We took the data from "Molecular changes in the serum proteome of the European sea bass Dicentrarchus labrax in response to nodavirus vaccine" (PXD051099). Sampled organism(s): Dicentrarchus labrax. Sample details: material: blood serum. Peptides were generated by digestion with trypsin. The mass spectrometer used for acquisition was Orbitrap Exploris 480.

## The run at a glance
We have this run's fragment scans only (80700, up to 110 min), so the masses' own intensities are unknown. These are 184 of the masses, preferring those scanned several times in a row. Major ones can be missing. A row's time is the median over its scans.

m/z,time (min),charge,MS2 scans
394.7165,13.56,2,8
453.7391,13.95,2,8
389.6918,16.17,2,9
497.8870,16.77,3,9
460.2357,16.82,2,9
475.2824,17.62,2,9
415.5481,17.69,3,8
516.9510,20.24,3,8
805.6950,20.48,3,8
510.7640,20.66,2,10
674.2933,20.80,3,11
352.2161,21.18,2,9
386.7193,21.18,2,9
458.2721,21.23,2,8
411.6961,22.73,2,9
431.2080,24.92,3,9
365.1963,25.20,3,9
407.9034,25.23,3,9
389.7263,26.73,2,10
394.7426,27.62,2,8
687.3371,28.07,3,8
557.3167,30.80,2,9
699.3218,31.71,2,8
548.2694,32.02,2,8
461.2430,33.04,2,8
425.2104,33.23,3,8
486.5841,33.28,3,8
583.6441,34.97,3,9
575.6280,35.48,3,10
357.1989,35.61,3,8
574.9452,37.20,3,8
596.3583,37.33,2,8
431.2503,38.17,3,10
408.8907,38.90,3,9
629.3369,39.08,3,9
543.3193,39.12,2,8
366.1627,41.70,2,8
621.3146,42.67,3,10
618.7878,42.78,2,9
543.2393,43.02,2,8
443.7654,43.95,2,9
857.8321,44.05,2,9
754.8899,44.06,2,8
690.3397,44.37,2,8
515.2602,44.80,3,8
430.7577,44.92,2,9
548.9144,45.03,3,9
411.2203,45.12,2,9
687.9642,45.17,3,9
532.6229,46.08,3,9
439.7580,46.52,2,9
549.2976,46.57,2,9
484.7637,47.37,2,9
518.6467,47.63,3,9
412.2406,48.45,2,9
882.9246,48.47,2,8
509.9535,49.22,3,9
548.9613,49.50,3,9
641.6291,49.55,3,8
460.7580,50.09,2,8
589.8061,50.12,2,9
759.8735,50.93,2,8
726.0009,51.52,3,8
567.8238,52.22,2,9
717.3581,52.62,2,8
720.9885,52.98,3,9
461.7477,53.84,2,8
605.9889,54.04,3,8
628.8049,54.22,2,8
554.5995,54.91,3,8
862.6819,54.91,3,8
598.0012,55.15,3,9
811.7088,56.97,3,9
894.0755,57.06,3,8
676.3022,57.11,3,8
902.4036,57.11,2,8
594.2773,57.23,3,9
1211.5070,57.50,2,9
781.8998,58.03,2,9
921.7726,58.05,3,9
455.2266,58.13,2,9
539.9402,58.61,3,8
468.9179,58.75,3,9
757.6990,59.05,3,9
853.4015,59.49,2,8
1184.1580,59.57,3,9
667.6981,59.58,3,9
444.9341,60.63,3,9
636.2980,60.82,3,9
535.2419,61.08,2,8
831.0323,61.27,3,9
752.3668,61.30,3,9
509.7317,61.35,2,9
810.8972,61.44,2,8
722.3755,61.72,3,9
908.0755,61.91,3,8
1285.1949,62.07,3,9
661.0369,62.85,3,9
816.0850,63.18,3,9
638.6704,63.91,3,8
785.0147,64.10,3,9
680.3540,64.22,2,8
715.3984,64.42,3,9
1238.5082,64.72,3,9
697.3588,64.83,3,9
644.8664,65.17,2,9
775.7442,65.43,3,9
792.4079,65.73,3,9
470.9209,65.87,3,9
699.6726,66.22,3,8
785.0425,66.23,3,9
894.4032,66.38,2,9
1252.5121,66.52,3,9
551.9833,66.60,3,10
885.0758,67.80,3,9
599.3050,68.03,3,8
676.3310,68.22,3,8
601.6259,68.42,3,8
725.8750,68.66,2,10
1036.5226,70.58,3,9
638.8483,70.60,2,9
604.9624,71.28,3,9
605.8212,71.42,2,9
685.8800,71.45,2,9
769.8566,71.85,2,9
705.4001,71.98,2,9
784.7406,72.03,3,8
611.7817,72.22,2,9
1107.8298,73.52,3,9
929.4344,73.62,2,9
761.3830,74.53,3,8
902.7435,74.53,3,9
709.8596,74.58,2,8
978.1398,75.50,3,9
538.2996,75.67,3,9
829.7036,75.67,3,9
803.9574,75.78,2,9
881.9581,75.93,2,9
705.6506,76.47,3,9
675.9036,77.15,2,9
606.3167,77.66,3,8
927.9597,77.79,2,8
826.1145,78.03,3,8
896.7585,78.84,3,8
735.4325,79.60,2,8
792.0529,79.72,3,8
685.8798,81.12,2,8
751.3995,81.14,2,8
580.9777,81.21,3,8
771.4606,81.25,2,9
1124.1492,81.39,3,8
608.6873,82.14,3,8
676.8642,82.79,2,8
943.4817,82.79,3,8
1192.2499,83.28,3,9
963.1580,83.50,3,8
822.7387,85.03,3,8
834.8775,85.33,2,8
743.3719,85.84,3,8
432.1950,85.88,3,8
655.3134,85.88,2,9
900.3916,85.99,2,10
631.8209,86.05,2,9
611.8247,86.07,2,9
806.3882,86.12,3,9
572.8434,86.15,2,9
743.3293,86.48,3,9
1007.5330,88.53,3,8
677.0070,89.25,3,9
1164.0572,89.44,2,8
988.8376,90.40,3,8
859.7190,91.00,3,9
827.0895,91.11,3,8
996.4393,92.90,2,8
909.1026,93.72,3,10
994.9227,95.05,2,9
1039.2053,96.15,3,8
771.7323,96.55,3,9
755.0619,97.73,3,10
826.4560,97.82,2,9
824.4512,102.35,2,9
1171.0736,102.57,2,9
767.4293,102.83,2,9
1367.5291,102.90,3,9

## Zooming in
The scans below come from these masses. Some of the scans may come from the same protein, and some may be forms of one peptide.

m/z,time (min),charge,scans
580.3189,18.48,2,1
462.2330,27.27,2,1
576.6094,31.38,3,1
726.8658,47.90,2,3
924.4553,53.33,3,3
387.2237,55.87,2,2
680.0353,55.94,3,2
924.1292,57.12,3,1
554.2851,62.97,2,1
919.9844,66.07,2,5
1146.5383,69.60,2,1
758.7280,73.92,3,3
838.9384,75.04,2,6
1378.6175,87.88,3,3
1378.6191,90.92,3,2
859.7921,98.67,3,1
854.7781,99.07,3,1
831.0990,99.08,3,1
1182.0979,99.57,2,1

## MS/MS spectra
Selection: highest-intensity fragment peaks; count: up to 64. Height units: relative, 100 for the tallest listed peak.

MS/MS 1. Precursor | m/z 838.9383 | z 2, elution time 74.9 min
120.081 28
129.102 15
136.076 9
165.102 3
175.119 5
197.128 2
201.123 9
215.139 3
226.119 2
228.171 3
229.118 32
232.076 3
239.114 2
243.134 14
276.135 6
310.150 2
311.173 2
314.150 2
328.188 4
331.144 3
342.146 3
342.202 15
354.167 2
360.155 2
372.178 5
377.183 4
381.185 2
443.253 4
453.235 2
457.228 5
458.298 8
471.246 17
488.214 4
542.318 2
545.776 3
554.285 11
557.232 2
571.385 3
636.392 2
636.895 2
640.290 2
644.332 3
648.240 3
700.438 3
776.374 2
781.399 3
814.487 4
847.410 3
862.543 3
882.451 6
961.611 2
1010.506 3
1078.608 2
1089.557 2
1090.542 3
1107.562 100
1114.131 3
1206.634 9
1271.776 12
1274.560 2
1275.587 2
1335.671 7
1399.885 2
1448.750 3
Assigned peaks: 175.12 [y1 +R], 781.40 [y6], 882.45 [y7 +T], 1010.51 [y8 +Q], 1107.56 [y9 +P], 554.29 [y9²⁺], 1206.63 [y10 +V], 1335.67 [y11 +E], 1448.75 [y12 +I], 229.12 [b2 +VE], 342.20 [b3 +I], 471.25 [b4 +E], 1089.56 [y9-H2O], 1090.54 [y9-NH3], 545.78 [y9-NH3²⁺], 453.24 [b4-H2O], 201.12 [a2], 443.25 [a4], 197.13 [int VP], 215.14 [int EI-CO], 226.12 [int PQ], 243.13 [int EI], 354.17 [int EIE-H2O], 372.18 [int EIE], 120.08 [F immonium]
Assignment: VEIEVPQTC(cam)SFIVR (prob. 0.99)

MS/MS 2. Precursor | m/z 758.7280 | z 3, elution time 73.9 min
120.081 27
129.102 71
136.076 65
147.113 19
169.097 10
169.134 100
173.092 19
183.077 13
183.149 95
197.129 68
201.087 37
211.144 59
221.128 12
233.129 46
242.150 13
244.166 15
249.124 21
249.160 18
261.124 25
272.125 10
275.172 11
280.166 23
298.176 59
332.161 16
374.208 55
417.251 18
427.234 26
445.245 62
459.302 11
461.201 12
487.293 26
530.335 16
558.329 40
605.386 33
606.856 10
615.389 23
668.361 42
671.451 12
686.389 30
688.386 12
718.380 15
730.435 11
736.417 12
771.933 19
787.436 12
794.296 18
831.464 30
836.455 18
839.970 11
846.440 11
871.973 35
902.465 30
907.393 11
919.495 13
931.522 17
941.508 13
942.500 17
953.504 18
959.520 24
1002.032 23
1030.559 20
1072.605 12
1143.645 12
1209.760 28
Assigned peaks: 147.11 [y1 +K], 275.17 [y2 +Q], 671.45 [y6], 1209.76 [y11], 605.39 [y11²⁺], 736.42 [y13²⁺ +M(ox)D], 771.93 [y14²⁺ +A], 836.46 [y15²⁺ +E], 871.97 [y16²⁺ +A], 953.50 [y17²⁺ +Y], 1002.03 [y18²⁺ +P], 668.36 [y18³⁺], 201.09 [b2 +EA], 272.13 [b3 +A], 129.10 [y1-H2O], 839.97 [y16-CH4SO²⁺], 183.08 [b2-H2O], 173.09 [a2], 332.16 [int APY], 461.20 [int PYAE], 136.08 [Y immonium]
Assignment: EAAPYAEAM(ox)DPEALKAVLLQK (prob. 0.99)

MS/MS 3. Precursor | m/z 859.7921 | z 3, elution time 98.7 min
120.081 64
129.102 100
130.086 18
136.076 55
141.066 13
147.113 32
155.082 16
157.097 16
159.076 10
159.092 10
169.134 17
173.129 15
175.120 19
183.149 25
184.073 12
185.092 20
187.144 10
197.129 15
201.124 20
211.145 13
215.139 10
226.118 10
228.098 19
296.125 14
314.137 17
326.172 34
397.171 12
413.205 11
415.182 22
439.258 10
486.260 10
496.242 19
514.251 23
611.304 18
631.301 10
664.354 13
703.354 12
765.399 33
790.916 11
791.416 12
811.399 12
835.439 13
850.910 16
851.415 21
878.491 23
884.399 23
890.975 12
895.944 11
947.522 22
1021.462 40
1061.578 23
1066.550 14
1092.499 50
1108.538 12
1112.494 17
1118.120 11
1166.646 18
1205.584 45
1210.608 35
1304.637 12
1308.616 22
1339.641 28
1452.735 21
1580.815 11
Assigned peaks: 147.11 [y1 +K], 664.35 [y6], 765.40 [y7 +T], 878.49 [y8 +L], 1066.55 [y10 +GM], 1210.61 [y12 +GS], 1339.64 [y13 +E], 1452.74 [y14 +I], 1580.82 [y15 +K], 790.92 [y15²⁺], 890.98 [y17²⁺ +SI], 947.52 [y18²⁺ +L], 1061.58 [y20²⁺ +DI], 1118.12 [y21²⁺ +L], 1166.65 [y22²⁺ +P], 159.08 [b2 +GT], 129.10 [y1-H2O], 130.09 [y1-NH3], 141.07 [b2-H2O], 228.10 [b3-H2O], 326.17 [int PLD], 413.21 [int SPLD], 439.26 [int PLDI], 791.42 [y15²⁺ 13C]
Assignment: GTSPLDILSIKIEGSGMLTTTDSIK (prob. 0.99)

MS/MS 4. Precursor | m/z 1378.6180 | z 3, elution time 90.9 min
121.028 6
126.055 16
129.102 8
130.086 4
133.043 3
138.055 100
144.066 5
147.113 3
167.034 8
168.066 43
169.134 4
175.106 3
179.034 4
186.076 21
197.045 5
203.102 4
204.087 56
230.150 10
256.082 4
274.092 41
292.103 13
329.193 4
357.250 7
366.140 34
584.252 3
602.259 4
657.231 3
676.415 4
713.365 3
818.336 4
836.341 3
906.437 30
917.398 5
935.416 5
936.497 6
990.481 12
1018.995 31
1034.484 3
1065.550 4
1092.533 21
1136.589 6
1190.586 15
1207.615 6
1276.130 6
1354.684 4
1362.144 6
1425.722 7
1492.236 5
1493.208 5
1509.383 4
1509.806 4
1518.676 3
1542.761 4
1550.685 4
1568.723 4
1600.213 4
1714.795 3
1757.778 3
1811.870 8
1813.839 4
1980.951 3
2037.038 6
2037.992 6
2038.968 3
Assigned peaks: 147.11 [y1 +K], 357.25 [y3 +PL], 676.42 [y5 +RY], 936.50 [y7 +ME], 1065.55 [y8 +E], 1136.59 [y9 +A], 1207.62 [y10 +A], 1354.68 [y11 +F], 1425.72 [y12 +A], 713.37 [y12²⁺], 1811.87 [y16], 906.44 [y16²⁺], 990.48 [y18²⁺ +PA], 1019.00 [y19²⁺ +G], 1092.53 [y20²⁺ +F], 1190.59 [y22²⁺ +PV], 1276.13 [y24²⁺ +GN], 1362.14 [y26²⁺ +GD], 1550.69 [y29²⁺ +DM(ox)D], 1600.21 [y30²⁺ +V], 203.10 [b2 +TT], 836.34 [b8], 935.42 [b9 +V], 1034.48 [b10 +V], 129.10 [y1-H2O], 130.09 [y1-NH3], 602.26 [b6-H2O], 818.34 [b8-H2O], 917.40 [b9-H2O], 175.11 [a2], 133.04 [C(cam) immonium]
Assignment: TTGC(cam)SLSEVVDM(ox)DGDGNPVFGPAPSSDAFAAEMERYPLK (prob. 0.99)

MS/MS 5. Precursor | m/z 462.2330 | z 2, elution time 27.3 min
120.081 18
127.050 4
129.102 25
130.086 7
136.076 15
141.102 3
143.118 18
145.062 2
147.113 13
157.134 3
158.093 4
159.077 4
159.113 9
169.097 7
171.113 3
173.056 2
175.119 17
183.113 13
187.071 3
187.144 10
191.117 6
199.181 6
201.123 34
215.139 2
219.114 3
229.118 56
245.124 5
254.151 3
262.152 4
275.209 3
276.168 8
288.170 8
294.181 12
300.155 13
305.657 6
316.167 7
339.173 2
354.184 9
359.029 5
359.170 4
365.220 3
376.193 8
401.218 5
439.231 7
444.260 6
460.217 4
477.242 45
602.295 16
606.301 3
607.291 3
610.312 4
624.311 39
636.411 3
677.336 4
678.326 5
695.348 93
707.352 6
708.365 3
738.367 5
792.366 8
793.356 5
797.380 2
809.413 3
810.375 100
Assigned peaks: 175.12 [y1 +R], 262.15 [y2 +S], 376.19 [y3 +N], 477.24 [y4 +T], 624.31 [y5 +F], 695.35 [y6 +A], 810.38 [y7 +D], 229.12 [b2 +ID], 300.16 [b3 +A], 158.09 [y1-NH3], 245.12 [y2-NH3], 359.17 [y3-NH3], 460.22 [y4-NH3], 606.30 [y5-H2O], 677.34 [y6-H2O], 678.33 [y6-NH3], 339.17 [y6-H2O²⁺], 792.37 [y7-H2O], 201.12 [a2], 159.08 [int DA-CO], 187.07 [int DA], 191.12 [int AF-CO], 219.11 [int AF], 120.08 [F immonium]
Assignment: IDAFTNSR (prob. 0.99)

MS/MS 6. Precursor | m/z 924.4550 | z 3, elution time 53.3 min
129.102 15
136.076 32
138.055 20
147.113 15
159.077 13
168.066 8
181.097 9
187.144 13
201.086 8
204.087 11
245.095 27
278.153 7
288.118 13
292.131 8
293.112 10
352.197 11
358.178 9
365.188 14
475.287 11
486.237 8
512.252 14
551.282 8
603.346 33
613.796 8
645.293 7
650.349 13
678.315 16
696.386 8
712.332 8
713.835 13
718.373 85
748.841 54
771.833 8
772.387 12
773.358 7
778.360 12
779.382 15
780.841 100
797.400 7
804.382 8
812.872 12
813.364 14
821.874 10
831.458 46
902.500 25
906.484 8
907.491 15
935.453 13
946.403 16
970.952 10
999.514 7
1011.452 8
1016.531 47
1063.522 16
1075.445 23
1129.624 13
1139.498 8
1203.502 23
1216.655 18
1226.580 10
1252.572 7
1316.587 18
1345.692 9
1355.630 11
Assigned peaks: 147.11 [y1 +K], 475.29 [y4 +SQL], 603.35 [y6 +GA], 718.37 [y7 +N(deam)], 831.46 [y8 +I], 902.50 [y9 +A], 1016.53 [y10 +N], 1129.62 [y11 +L], 1216.66 [y12 +S], 1345.69 [y13 +E], 352.20 [b3 +TLH], 772.39 [b6 +KYE], 935.45 [b7 +Y], 1063.52 [b8 +Q], 1226.58 [b9 +Y], 613.80 [b9²⁺], 1355.63 [b10 +E], 678.32 [b10²⁺], 713.84 [b11²⁺ +A], 778.36 [b12²⁺ +E], 821.87 [b13²⁺ +S], 970.95 [b16²⁺ +LNA], 129.10 [y1-H2O], 999.51 [y10-NH3], 812.87 [b13-H2O²⁺], 813.36 [b13-NH3²⁺], 187.14 [a2], 159.08 [int AS], 201.09 [int EA], 288.12 [int AES], 292.13 [int YQ], 293.11 [int YE], 136.08 [Y immonium]
Assignment: TLHKYEYQYEAESLNAIN(deam)GASQLK (prob. 0.99)

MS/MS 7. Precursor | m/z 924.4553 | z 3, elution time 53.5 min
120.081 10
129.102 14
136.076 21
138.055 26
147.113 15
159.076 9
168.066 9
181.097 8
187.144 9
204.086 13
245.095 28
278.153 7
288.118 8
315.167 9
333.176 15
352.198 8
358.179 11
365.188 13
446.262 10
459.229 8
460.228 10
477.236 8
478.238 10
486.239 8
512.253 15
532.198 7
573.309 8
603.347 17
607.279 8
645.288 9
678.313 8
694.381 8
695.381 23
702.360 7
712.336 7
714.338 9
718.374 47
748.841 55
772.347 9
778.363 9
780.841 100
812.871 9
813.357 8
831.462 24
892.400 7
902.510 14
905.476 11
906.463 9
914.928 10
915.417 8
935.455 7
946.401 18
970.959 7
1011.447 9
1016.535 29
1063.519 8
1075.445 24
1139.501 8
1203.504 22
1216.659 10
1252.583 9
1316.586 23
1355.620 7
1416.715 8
Same precursor as scan 6 and at about the same time. Shared peaks include scan 6's b16²⁺, y1, y6, y7, y8, y9, y10 and y12.
Assigned peaks: 147.11 [y1 +K], 603.35 [y6], 718.37 [y7 +N(deam)], 831.46 [y8 +I], 902.51 [y9 +A], 1016.54 [y10 +N], 1216.66 [y12 +SL], 1416.72 [y14 +AE], 352.20 [b3 +TLH], 935.46 [b7], 1063.52 [b8 +Q], 1355.62 [b10 +YE], 678.31 [b10²⁺], 778.36 [b12²⁺ +AE], 970.96 [b16²⁺], 129.10 [y1-H2O], 459.23 [b7-H2O²⁺], 812.87 [b13-H2O²⁺], 813.36 [b13-NH3²⁺], 187.14 [a2], 288.12 [int AES], 315.17 [int SLN], 136.08 [Y immonium]
Assignment: TLHKYEYQYEAESLNAIN(deam)GASQLK (prob. 0.90)

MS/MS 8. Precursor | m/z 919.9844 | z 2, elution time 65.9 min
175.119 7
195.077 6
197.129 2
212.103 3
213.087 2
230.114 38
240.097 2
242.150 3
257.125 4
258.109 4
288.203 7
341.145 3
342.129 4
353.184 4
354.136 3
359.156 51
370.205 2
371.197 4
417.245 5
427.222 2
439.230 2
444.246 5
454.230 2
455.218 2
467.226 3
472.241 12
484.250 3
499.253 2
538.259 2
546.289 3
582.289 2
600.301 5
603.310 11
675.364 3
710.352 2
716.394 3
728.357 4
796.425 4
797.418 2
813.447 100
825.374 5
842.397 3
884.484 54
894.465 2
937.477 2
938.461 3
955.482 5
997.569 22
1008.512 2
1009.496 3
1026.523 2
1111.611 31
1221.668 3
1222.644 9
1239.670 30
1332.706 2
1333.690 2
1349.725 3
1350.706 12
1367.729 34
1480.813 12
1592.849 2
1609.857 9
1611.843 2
Assigned peaks: 175.12 [y1 +R], 288.20 [y2 +L], 417.25 [y3 +E], 546.29 [y4 +E], 603.31 [y5 +G], 716.39 [y6 +L], 813.45 [y7 +P], 884.48 [y8 +A], 997.57 [y9 +L], 1111.61 [y10 +N], 1239.67 [y11 +Q], 1367.73 [y12 +Q], 1480.81 [y13 +I], 1609.86 [y14 +E], 230.11 [b2 +TQ], 359.16 [b3 +E], 472.24 [b4 +I], 600.30 [b5 +Q], 728.36 [b6 +Q], 842.40 [b7 +N], 955.48 [b8 +L], 1026.52 [b9 +A], 796.43 [y7-NH3], 1221.67 [y11-H2O], 1222.64 [y11-NH3], 1349.73 [y12-H2O], 1350.71 [y12-NH3], 675.36 [y12-H2O²⁺], 212.10 [b2-H2O], 213.09 [b2-NH3], 341.15 [b3-H2O], 342.13 [b3-NH3], 454.23 [b4-H2O], 455.22 [b4-NH3], 582.29 [b5-H2O], 710.35 [b6-H2O], 825.37 [b7-NH3], 937.48 [b8-H2O], 938.46 [b8-NH3], 1008.51 [b9-H2O], 1009.50 [b9-NH3], 444.25 [a4], 240.10 [int QE-H2O], 242.15 [int IQ], 257.13 [int QQ], 258.11 [int QE], 484.25 [int IQQN], 499.25 [int QEIQ]
Assignment: TQEIQQNLAPLGEELR (prob. 0.99)

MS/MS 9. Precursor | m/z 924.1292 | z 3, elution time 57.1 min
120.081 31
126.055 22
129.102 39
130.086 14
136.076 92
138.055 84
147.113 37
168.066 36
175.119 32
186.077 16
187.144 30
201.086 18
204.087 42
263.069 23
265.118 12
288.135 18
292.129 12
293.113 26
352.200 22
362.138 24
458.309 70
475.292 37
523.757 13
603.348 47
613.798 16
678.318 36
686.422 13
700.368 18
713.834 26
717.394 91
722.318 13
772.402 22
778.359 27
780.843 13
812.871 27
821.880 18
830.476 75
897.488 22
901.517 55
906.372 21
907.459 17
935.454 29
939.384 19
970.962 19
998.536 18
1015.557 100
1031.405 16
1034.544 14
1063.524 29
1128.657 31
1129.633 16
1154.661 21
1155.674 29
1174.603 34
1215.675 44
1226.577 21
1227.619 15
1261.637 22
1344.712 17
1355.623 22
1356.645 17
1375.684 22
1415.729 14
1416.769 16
Against scan 6, the neutral mass is about 0.98 Da lighter. Recurring here: that scan's b10²⁺, b11²⁺, b12²⁺, b13²⁺, b16²⁺, y1, y4 and y6. Moved by the same mass: that scan's y7 to 717.39, y8 to 830.48, y9 to 901.52, y10 to 1015.56, y11 to 1128.66.
Assigned peaks: 147.11 [y1 +K], 475.29 [y4 +SQL], 603.35 [y6 +GA], 717.39 [y7 +N], 830.48 [y8 +I], 901.52 [y9 +A], 1015.56 [y10 +N], 1128.66 [y11 +L], 1215.68 [y12 +S], 1344.71 [y13 +E], 1415.73 [y14 +A], 352.20 [b3 +TLH], 772.40 [b6 +KYE], 935.45 [b7 +Y], 1063.52 [b8 +Q], 1226.58 [b9 +Y], 613.80 [b9²⁺], 1355.62 [b10 +E], 678.32 [b10²⁺], 713.83 [b11²⁺ +A], 778.36 [b12²⁺ +E], 821.88 [b13²⁺ +S], 970.96 [b16²⁺ +LNA], 129.10 [y1-H2O], 130.09 [y1-NH3], 700.37 [y7-NH3], 998.54 [y10-NH3], 523.76 [b8-NH3²⁺], 812.87 [b13-H2O²⁺], 187.14 [a2], 201.09 [int EA], 265.12 [int YE-CO], 292.13 [int YQ], 293.11 [int YE], 136.08 [Y immonium]
Assignment: TLHKYEYQYEAESLNAINGASQLK (prob. 0.99)

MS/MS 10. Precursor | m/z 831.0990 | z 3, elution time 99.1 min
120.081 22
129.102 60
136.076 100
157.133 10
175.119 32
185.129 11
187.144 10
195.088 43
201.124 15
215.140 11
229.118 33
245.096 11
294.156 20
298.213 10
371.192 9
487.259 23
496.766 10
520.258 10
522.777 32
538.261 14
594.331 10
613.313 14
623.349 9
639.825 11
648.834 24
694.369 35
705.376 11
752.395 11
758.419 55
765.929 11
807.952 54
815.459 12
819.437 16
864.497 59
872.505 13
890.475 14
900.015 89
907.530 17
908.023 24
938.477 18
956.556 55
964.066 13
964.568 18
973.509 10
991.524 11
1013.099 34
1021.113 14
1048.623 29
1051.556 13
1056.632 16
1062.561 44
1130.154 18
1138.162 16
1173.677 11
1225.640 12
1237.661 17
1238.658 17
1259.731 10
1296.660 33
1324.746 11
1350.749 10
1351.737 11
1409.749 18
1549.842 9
Assigned peaks: 623.35 [y5], 752.40 [y6 +E], 938.48 [y7 +W], 1051.56 [y8 +L], 1237.66 [y10 +SV], 1350.75 [y11 +L], 1549.84 [y13 +AQ], 229.12 [b2 +LD], 129.10 [y1-H2O], 201.12 [a2], 120.08 [F immonium], 1238.66 [y10 13C]
Assignment: LDASAQDLQAQLSVLWESFNKK (prob. 0.90)

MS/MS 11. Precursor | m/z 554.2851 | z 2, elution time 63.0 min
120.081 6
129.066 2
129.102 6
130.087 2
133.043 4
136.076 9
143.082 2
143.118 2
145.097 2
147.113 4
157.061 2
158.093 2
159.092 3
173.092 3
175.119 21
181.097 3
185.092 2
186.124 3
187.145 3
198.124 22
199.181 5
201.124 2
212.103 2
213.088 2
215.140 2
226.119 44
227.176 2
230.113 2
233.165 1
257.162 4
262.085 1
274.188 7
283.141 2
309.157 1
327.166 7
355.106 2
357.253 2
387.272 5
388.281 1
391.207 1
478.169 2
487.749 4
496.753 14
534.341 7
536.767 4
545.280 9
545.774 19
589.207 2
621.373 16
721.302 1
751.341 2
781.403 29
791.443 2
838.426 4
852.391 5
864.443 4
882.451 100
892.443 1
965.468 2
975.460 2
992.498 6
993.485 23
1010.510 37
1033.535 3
Compared with scan 1, this peptide measures about 569.31 Da lighter. The peaks in common include that scan's y1, y6, y7 and y8.
Assigned peaks: 175.12 [y1 +R], 274.19 [y2 +V], 387.27 [y3 +I], 534.34 [y4 +F], 621.37 [y5 +S], 781.40 [y6 +C(cam)], 391.21 [y6²⁺], 882.45 [y7 +T], 1010.51 [y8 +Q], 226.12 [b2 +PQ], 327.17 [b3 +T], 721.30 [b6 +C(cam)SF], 158.09 [y1-NH3], 257.16 [y2-NH3], 864.44 [y7-H2O], 992.50 [y8-H2O], 993.49 [y8-NH3], 496.75 [y8-H2O²⁺], 309.16 [b3-H2O], 198.12 [a2], 545.28 [prec-H2O²⁺], 545.77 [prec-NH3²⁺], 212.10 [int QT-H2O], 230.11 [int QT], 262.09 [int TC(cam)], 120.08 [F immonium], 133.04 [C(cam) immonium]
Assignment: PQTC(cam)SFIVR (prob. 0.99)

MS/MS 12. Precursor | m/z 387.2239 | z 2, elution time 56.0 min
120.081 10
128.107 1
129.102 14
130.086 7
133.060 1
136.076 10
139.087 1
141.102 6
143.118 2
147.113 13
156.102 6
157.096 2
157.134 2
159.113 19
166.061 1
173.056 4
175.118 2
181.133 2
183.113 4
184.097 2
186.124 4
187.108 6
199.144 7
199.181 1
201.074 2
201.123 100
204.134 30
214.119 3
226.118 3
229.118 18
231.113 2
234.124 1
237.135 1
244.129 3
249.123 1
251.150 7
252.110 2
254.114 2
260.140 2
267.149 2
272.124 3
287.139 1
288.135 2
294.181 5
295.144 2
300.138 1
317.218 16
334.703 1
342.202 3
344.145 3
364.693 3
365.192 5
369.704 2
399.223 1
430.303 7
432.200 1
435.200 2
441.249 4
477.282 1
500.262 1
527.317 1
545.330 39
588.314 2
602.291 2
Assigned peaks: 147.11 [y1 +K], 204.13 [y2 +G], 317.22 [y3 +L], 430.30 [y4 +I], 545.33 [y5 +D], 229.12 [b2 +DL], 344.15 [b3 +D], 129.10 [y1-H2O], 130.09 [y1-NH3], 186.12 [y2-H2O], 187.11 [y2-NH3], 527.32 [y5-H2O], 201.12 [a2], 342.20 [int LDI], 399.22 [int DILG]
Assignment: DLDILGK (prob. 0.98)

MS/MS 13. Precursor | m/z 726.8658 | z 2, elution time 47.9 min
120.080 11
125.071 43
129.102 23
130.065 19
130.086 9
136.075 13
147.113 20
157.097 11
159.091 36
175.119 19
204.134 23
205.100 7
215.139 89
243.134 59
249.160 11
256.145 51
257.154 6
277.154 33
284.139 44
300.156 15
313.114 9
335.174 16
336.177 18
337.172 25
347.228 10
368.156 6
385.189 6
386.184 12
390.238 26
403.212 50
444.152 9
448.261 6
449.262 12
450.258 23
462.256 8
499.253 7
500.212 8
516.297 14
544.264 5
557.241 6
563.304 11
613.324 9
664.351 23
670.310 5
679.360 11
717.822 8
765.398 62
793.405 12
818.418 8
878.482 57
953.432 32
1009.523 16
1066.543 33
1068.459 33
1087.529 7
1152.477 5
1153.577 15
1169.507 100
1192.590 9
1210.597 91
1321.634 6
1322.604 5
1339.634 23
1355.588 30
Compared with scan 3, this peptide measures about 1124.64 Da lighter. The peaks in common include scan 3's y1, y6, y7, y8, y10, y12 and y13.
Assigned peaks: 147.11 [y1 +K], 347.23 [y3 +SI], 462.26 [y4 +D], 563.30 [y5 +T], 664.35 [y6 +T], 765.40 [y7 +T], 878.48 [y8 +L], 1009.52 [y9 +M], 1066.54 [y10 +G], 1153.58 [y11 +S], 1210.60 [y12 +G], 1339.63 [y13 +E], 243.13 [b2 +IE], 300.16 [b3 +G], 129.10 [y1-H2O], 130.09 [y1-NH3], 1192.59 [y12-H2O], 1321.63 [y13-H2O], 1322.60 [y13-NH3], 557.24 [b6-H2O], 215.14 [a2]
Assignment: IEGSGMLTTTDSIK (prob. 0.99)

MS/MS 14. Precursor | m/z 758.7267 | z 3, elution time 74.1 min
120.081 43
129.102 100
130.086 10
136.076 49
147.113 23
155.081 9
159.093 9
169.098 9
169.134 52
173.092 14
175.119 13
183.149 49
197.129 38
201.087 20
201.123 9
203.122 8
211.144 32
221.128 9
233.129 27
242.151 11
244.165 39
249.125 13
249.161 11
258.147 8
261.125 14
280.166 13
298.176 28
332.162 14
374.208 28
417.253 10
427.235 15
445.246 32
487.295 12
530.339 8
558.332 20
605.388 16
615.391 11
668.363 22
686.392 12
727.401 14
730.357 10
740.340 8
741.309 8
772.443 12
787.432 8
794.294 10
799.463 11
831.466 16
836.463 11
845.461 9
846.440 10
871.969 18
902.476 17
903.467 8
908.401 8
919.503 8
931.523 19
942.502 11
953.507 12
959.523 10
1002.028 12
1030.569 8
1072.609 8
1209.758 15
The same precursor as scan 2 and at about the same time. Shared peaks include scan 2's b2, y1, y11, y11²⁺, y15²⁺, y16²⁺, y17²⁺ and y18²⁺.
Assigned peaks: 147.11 [y1 +K], 1209.76 [y11], 605.39 [y11²⁺], 836.46 [y15²⁺], 871.97 [y16²⁺ +A], 953.51 [y17²⁺ +Y], 1002.03 [y18²⁺ +P], 201.09 [b2 +EA], 129.10 [y1-H2O], 130.09 [y1-NH3], 258.15 [y2-NH3], 727.40 [y13-H2O²⁺], 173.09 [a2], 136.08 [Y immonium]
Assignment: EAAPYAEAM(ox)DPEALKAVLLQK (prob. 0.90)

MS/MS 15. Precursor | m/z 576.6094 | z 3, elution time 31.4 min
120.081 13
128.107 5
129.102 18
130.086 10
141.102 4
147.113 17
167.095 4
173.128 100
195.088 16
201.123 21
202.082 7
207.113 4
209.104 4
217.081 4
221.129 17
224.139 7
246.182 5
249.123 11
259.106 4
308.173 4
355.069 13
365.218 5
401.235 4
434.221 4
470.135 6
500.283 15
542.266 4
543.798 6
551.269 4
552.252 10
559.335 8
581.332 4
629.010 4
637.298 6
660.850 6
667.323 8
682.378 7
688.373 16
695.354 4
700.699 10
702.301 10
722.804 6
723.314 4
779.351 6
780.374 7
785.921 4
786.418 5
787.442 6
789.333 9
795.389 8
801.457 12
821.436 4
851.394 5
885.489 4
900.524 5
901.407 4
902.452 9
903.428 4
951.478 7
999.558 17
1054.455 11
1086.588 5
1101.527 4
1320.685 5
Assigned peaks: 147.11 [y1 +K], 851.39 [y7], 637.30 [y11²⁺], 195.09 [b2 +GH], 308.17 [b3 +L], 129.10 [y1-H2O], 130.09 [y1-NH3], 167.10 [a2], 120.08 [F immonium]
Assignment: GHLFPSTHAFNQDEK (prob. 0.90)

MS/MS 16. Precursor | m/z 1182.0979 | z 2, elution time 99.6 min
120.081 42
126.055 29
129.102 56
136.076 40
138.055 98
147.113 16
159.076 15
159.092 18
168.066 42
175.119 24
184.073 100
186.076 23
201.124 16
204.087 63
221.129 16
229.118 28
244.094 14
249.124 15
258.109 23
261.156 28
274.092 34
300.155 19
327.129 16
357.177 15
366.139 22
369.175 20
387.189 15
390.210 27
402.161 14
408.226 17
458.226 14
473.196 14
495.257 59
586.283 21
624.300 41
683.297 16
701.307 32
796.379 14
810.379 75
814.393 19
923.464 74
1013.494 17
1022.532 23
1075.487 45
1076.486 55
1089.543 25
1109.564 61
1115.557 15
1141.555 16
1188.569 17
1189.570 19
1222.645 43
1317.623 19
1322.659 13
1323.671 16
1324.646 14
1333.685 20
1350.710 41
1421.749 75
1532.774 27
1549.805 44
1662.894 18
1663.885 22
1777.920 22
Against scan 10, the neutral mass is about 128.09 Da lighter. Recurring here: that scan's b2. Moved by the same mass: scan 10's y5 to 495.26 (y4 here), y6 to 624.30 (y5 here), y7 to 810.38 (y6 here), y8 to 923.46 (y7 here), y10 to 1109.56 (y9 here).
Assigned peaks: 147.11 [y1 +K], 261.16 [y2 +N], 408.23 [y3 +F], 495.26 [y4 +S], 624.30 [y5 +E], 810.38 [y6 +W], 923.46 [y7 +L], 1022.53 [y8 +V], 1109.56 [y9 +S], 1222.65 [y10 +L], 1350.71 [y11 +Q], 1421.75 [y12 +A], 1549.81 [y13 +Q], 1662.89 [y14 +L], 1777.92 [y15 +D], 229.12 [b2 +LD], 300.16 [b3 +A], 387.19 [b4 +S], 458.23 [b5 +A], 586.28 [b6 +Q], 701.31 [b7 +D], 814.39 [b8 +L], 1013.49 [b10 +QA], 1141.56 [b11 +Q], 129.10 [y1-H2O], 1333.69 [y11-NH3], 1532.77 [y13-NH3], 369.18 [b4-H2O], 683.30 [b7-H2O], 796.38 [b8-H2O], 1323.67 [b13-H2O], 1324.65 [b13-NH3], 201.12 [a2], 159.08 [int AS], 244.09 [int QD], 357.18 [int QDL], 402.16 [int SAQD], 120.08 [F immonium], 159.09 [W immonium], 1663.89 [y14 13C]
Assignment: LDASAQDLQAQLSVLWESFNK (prob. 0.99)

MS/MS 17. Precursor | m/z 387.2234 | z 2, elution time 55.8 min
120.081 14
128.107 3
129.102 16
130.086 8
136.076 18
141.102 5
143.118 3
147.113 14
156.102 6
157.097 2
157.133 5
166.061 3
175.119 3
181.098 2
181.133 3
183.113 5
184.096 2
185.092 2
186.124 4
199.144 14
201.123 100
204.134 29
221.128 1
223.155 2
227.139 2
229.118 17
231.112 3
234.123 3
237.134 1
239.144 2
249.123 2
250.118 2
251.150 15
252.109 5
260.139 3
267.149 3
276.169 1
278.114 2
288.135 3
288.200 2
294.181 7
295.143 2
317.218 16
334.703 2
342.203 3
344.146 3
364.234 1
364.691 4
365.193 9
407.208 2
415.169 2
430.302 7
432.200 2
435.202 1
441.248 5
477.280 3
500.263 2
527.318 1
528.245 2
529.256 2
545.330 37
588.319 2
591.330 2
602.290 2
Same precursor as scan 12 and at about the same time. Shared peaks include that scan's b2, b3, y1, y2, y3, y4 and y5.
Assigned peaks: 147.11 [y1 +K], 204.13 [y2 +G], 317.22 [y3 +L], 430.30 [y4 +I], 545.33 [y5 +D], 229.12 [b2 +DL], 344.15 [b3 +D], 129.10 [y1-H2O], 130.09 [y1-NH3], 186.12 [y2-H2O], 527.32 [y5-H2O], 201.12 [a2], 342.20 [int LDI]
Assignment: DLDILGK (prob. 0.98)

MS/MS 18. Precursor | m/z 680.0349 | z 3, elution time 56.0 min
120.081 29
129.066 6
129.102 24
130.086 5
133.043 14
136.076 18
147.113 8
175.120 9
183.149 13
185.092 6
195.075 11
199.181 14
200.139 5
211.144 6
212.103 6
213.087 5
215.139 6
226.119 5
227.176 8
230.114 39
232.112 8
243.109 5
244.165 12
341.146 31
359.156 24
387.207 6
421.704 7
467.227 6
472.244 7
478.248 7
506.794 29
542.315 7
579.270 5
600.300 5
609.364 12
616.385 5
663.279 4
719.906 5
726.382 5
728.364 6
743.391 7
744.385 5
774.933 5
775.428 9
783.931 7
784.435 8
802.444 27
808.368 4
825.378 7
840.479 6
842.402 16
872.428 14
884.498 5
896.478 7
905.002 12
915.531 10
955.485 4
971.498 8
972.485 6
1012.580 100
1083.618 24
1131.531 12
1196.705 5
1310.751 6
Relative to scan 8, the neutral mass is about 199.13 Da heavier. The peaks in common include that scan's b2, b3, b4, b5, b6, b7 and b8. Moved by the same mass: scan 8's y3 to 616.39 (y5 here), y5 to 802.44 (y7 here), y6 to 915.53 (y8 here), y7 to 1012.58 (y9 here), y8 to 1083.62 (y10 here).
Assigned peaks: 147.11 [y1 +K], 616.39 [y5], 802.44 [y7 +GE], 915.53 [y8 +L], 1012.58 [y9 +P], 506.79 [y9²⁺], 1083.62 [y10 +A], 542.32 [y10²⁺], 1196.71 [y11 +L], 1310.75 [y12 +N], 719.91 [y13²⁺ +Q], 783.93 [y14²⁺ +Q], 840.48 [y15²⁺ +I], 905.00 [y16²⁺ +E], 230.11 [b2 +TQ], 359.16 [b3 +E], 472.24 [b4 +I], 600.30 [b5 +Q], 728.36 [b6 +Q], 842.40 [b7 +N], 955.49 [b8 +L], 129.10 [y1-H2O], 130.09 [y1-NH3], 200.14 [y2-H2O], 784.44 [y7-H2O], 774.93 [y14-H2O²⁺], 775.43 [y14-NH3²⁺], 896.48 [y16-NH3²⁺], 212.10 [b2-H2O], 213.09 [b2-NH3], 341.15 [b3-H2O], 825.38 [b7-NH3], 183.15 [int PL-CO], 211.14 [int PL], 243.11 [int QN]
Assignment: TQEIQQNLAPLGEELRAK (prob. 0.99)

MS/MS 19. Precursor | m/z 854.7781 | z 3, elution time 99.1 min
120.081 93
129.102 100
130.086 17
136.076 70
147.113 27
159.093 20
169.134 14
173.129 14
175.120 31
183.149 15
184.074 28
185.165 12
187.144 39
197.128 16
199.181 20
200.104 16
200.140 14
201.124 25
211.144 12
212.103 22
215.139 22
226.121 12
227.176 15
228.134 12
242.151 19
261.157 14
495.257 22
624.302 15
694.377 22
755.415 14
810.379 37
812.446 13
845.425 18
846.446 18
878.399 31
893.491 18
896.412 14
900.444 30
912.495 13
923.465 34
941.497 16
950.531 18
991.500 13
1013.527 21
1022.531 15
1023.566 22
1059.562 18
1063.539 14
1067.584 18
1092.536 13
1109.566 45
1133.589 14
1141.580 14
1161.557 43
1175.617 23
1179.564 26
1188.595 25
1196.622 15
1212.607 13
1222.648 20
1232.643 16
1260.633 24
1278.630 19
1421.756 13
Relative to scan 16, the neutral mass is about 199.13 Da heavier. Shared peaks include scan 16's y4, y5, y6, y7, y8, y9, y10 and y12. Moved by the same mass: scan 16's b7 to 900.44 (b9 here), b8 to 1013.53 (b10 here).
Assigned peaks: 147.11 [y1 +K], 261.16 [y2 +N], 495.26 [y4 +SF], 624.30 [y5 +E], 810.38 [y6 +W], 923.47 [y7 +L], 1022.53 [y8 +V], 1109.57 [y9 +S], 1222.65 [y10 +L], 1421.76 [y12 +AQ], 200.14 [b2 +AK], 900.44 [b9], 1013.53 [b10 +L], 1141.58 [b11 +Q], 129.10 [y1-H2O], 130.09 [y1-NH3], 1092.54 [y9-NH3], 120.08 [F immonium], 159.09 [W immonium]
Assignment: AKLDASAQDLQAQLSVLWESFNK (prob. 0.99)

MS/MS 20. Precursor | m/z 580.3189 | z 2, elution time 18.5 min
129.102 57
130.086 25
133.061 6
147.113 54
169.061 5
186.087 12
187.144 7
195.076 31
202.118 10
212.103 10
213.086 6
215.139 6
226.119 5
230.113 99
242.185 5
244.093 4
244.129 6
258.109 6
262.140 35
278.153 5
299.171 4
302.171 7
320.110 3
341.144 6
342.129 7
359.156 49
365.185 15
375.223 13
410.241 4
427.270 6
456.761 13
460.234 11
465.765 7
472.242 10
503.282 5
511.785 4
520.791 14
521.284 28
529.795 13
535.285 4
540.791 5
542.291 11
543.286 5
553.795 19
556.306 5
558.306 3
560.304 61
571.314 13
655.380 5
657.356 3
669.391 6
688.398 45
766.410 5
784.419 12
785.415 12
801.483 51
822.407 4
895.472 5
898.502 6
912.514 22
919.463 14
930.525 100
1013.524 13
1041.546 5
Assigned peaks: 147.11 [y1 +K], 262.14 [y2 +D], 375.22 [y3 +L], 503.28 [y4 +Q], 560.30 [y5 +G], 688.40 [y6 +K], 801.48 [y7 +L], 930.53 [y8 +E], 465.77 [y8²⁺], 529.80 [y9²⁺ +Q], 230.11 [b2 +TQ], 359.16 [b3 +E], 472.24 [b4 +L], 657.36 [b6 +KG], 785.42 [b7 +Q], 898.50 [b8 +L], 1013.52 [b9 +D], 129.10 [y1-H2O], 130.09 [y1-NH3], 244.13 [y2-H2O], 542.29 [y5-H2O], 912.51 [y8-H2O], 456.76 [y8-H2O²⁺], 520.79 [y9-H2O²⁺], 521.28 [y9-NH3²⁺], 212.10 [b2-H2O], 213.09 [b2-NH3], 341.14 [b3-H2O], 342.13 [b3-NH3], 202.12 [a2], 571.31 [prec-H2O²⁺], 186.09 [int GQ], 242.19 [int LK], 258.11 [int QE], 299.17 [int GQL]
Assignment: TQELKGQLDK (prob. 0.99)

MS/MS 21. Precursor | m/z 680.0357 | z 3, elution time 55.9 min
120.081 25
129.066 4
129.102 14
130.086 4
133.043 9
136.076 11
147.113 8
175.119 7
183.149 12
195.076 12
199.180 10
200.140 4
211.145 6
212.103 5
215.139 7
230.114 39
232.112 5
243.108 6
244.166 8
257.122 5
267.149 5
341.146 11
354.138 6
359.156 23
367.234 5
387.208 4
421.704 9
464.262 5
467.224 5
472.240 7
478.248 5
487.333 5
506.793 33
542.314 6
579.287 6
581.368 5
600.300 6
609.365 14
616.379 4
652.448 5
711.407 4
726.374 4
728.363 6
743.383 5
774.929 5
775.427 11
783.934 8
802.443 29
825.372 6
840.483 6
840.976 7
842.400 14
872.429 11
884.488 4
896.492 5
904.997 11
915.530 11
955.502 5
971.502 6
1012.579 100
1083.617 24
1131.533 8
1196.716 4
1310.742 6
Same precursor as scan 18 and at about the same time. Shared peaks include scan 18's y9, y9²⁺, y10, y10²⁺, y12, y14²⁺, y15²⁺ and y16²⁺.
Assigned peaks: 147.11 [y1 +K], 487.33 [y4 +LRA], 616.38 [y5 +E], 802.44 [y7 +GE], 915.53 [y8 +L], 1012.58 [y9 +P], 506.79 [y9²⁺], 1083.62 [y10 +A], 542.31 [y10²⁺], 1310.74 [y12 +NL], 783.93 [y14²⁺ +QQ], 840.48 [y15²⁺ +I], 905.00 [y16²⁺ +E], 230.11 [b2 +TQ], 359.16 [b3 +E], 472.24 [b4 +I], 600.30 [b5 +Q], 728.36 [b6 +Q], 842.40 [b7 +N], 129.10 [y1-H2O], 130.09 [y1-NH3], 200.14 [y2-H2O], 774.93 [y14-H2O²⁺], 775.43 [y14-NH3²⁺], 896.49 [y16-NH3²⁺], 212.10 [b2-H2O], 341.15 [b3-H2O], 825.37 [b7-NH3], 183.15 [int PL-CO], 211.15 [int PL], 243.11 [int QN], 257.12 [int QQ]
Assignment: TQEIQQNLAPLGEELRAK (prob. 0.99)

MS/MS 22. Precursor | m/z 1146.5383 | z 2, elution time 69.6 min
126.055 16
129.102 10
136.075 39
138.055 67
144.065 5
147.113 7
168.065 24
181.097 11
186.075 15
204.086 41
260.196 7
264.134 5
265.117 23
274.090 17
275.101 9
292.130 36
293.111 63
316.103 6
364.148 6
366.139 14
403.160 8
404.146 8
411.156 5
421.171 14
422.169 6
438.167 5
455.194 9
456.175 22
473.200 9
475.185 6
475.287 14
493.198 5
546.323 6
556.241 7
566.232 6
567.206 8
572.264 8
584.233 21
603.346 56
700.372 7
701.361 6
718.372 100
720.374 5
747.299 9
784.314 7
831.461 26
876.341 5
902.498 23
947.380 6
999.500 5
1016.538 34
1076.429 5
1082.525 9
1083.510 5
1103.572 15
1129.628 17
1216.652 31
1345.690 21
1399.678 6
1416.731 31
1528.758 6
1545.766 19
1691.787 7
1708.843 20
Compared with scan 6, the neutral mass is about 479.28 Da lighter. Shared peaks include that scan's y6, y7, y8, y9, y10, y11, y12 and y13. Moved by the same mass: scan 6's b6 to 293.11 (b2 here), b7 to 456.18 (b3 here), b8 to 584.23 (b4 here), b9 to 747.30 (b5 here), b10 to 876.34 (b6 here).
Assigned peaks: 147.11 [y1 +K], 260.20 [y2 +L], 475.29 [y4 +SQ], 546.32 [y5 +A], 603.35 [y6 +G], 718.37 [y7 +N(deam)], 831.46 [y8 +I], 902.50 [y9 +A], 1016.54 [y10 +N], 1129.63 [y11 +L], 1216.65 [y12 +S], 1345.69 [y13 +E], 1416.73 [y14 +A], 1545.77 [y15 +E], 1708.84 [y16 +Y], 293.11 [b2 +YE], 456.18 [b3 +Y], 584.23 [b4 +Q], 747.30 [b5 +Y], 876.34 [b6 +E], 947.38 [b7 +A], 1076.43 [b8 +E], 129.10 [y1-H2O], 700.37 [y7-H2O], 999.50 [y10-NH3], 1528.76 [y15-NH3], 1691.79 [y16-NH3], 275.10 [b2-H2O], 438.17 [b3-H2O], 566.23 [b4-H2O], 567.21 [b4-NH3], 265.12 [a2], 556.24 [a4], 264.13 [int YQ-CO], 292.13 [int YQ], 364.15 [int YEA], 403.16 [int EYQ-H2O], 421.17 [int EYQ], 455.19 [int YQY], 136.08 [Y immonium]
Assignment: YEYQYEAESLNAIN(deam)GASQLK (prob. 0.99)

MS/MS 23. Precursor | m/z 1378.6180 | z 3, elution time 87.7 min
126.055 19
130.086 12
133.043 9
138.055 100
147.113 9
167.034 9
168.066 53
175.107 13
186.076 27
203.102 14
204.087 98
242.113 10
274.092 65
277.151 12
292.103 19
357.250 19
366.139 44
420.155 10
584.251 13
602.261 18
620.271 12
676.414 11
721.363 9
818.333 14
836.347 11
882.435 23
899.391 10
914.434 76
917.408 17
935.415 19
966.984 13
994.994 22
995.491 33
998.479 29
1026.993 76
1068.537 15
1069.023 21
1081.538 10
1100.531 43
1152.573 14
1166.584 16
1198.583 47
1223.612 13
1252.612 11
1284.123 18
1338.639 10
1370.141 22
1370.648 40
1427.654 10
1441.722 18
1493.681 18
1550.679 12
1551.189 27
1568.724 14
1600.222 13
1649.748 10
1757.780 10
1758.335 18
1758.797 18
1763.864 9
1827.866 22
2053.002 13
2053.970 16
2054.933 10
The same precursor as scan 4, but 3 min earlier. A modification may sit on another residue here, which would move the fragments between the two sites. Recurring here: scan 4's b2, b8, b9, y1, y3, y5, y29²⁺ and y30²⁺.
Assigned peaks: 147.11 [y1 +K], 357.25 [y3 +PL], 676.41 [y5 +RY], 1081.54 [y8 +EM(ox)E], 1152.57 [y9 +A], 1223.61 [y10 +A], 1441.72 [y12 +AF], 721.36 [y12²⁺], 1827.87 [y16], 914.43 [y16²⁺], 998.48 [y18²⁺ +PA], 1026.99 [y19²⁺ +G], 1100.53 [y20²⁺ +F], 1198.58 [y22²⁺ +PV], 1284.12 [y24²⁺ +GN], 1370.14 [y26²⁺ +GD], 1427.65 [y27²⁺ +D], 1550.68 [y29²⁺ +DM], 1600.22 [y30²⁺ +V], 1649.75 [y31²⁺ +V], 1757.78 [y33²⁺ +SE], 203.10 [b2 +TT], 420.16 [b4 +GC(cam)], 620.27 [b6 +SL], 836.35 [b8 +SE], 935.42 [b9 +V], 130.09 [y1-NH3], 1763.86 [y16-CH4SO], 882.44 [y16-CH4SO²⁺], 994.99 [y19-CH4SO²⁺], 1166.58 [y22-CH4SO²⁺], 242.11 [b3-H2O], 602.26 [b6-H2O], 818.33 [b8-H2O], 917.41 [b9-H2O], 175.11 [a2], 133.04 [C(cam) immonium], 995.49 [y19-CH4SO²⁺ 13C], 1370.65 [y26²⁺ 13C], 1551.19 [y29²⁺ 13C]
Assignment: TTGC(cam)SLSEVVDMDGDGNPVFGPAPSSDAFAAEM(ox)ERYPLK (prob. 0.99)

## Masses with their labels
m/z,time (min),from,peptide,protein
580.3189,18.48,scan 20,TQELKGQLDK,Apolipoprotein A-IV (A0A8P4G643)
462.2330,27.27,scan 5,IDAFTNSR,Endonuclease domain-containing 1 protein (A0A8C4DM51)
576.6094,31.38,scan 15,GHLFPSTHAFNQDEK,Endonuclease domain-containing 1 protein (A0A8C4DM51)
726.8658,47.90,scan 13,IEGSGMLTTTDSIK,a variant or close relative of apobb.1
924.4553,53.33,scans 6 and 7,TLHKYEYQYEAESLNAIN(deam)GASQLK,apobb.1
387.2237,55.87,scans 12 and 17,DLDILGK,a variant or close relative of apobb.1
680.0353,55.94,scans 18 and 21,TQEIQQNLAPLGEELRAK,Apolipoprotein A-IV (A0A8P4G643)
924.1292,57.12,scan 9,TLHKYEYQYEAESLNAINGASQLK,apobb.1
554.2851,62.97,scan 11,PQTC(cam)SFIVR,apobb.1
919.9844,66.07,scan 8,TQEIQQNLAPLGEELR,Apolipoprotein A-IV (A0A8P4G643)
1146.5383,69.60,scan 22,YEYQYEAESLNAIN(deam)GASQLK,apobb.1
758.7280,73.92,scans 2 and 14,EAAPYAEAM(ox)DPEALKAVLLQK,Apolipoprotein A-IV (A0A8P4G643)
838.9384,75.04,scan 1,VEIEVPQTC(cam)SFIVR,apobb.1
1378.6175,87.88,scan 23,TTGC(cam)SLSEVVDMDGDGNPVFGPAPSSDAFAAEM(ox)ERYPLK,apobb.1
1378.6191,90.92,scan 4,TTGC(cam)SLSEVVDM(ox)DGDGNPVFGPAPSSDAFAAEMERYPLK,apobb.1
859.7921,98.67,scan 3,GTSPLDILSIKIEGSGMLTTTDSIK,a variant or close relative of apobb.1
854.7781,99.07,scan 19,AKLDASAQDLQAQLSVLWESFNK,Apolipoprotein A-IV (A0A8P4G643)
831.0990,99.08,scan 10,LDASAQDLQAQLSVLWESFNKK,Apolipoprotein A-IV (A0A8P4G643)
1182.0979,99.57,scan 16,LDASAQDLQAQLSVLWESFNK,Apolipoprotein A-IV (A0A8P4G643)

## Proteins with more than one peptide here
- Scans 1, 3, 4, 6, 7, 9, 11, 12, 13, 17, 22 and 23: 8 peptides of Vitellogenin domain-containing protein (apobb.1, A0A8C4GX89) or of its close relatives.
- Scans 2, 8, 10, 14, 16, 18, 19, 20 and 21: 7 peptides of Apolipoprotein A-IV (A0A8P4G643). These scans cover residues 139-169 and 196-235 of its 237 residues.
- Scans 5 and 15: 2 peptides of Endonuclease domain-containing 1 protein (LOC127359603, A0A8C4DM51). These scans cover residues 151-165 and 280-287 of its 311 residues.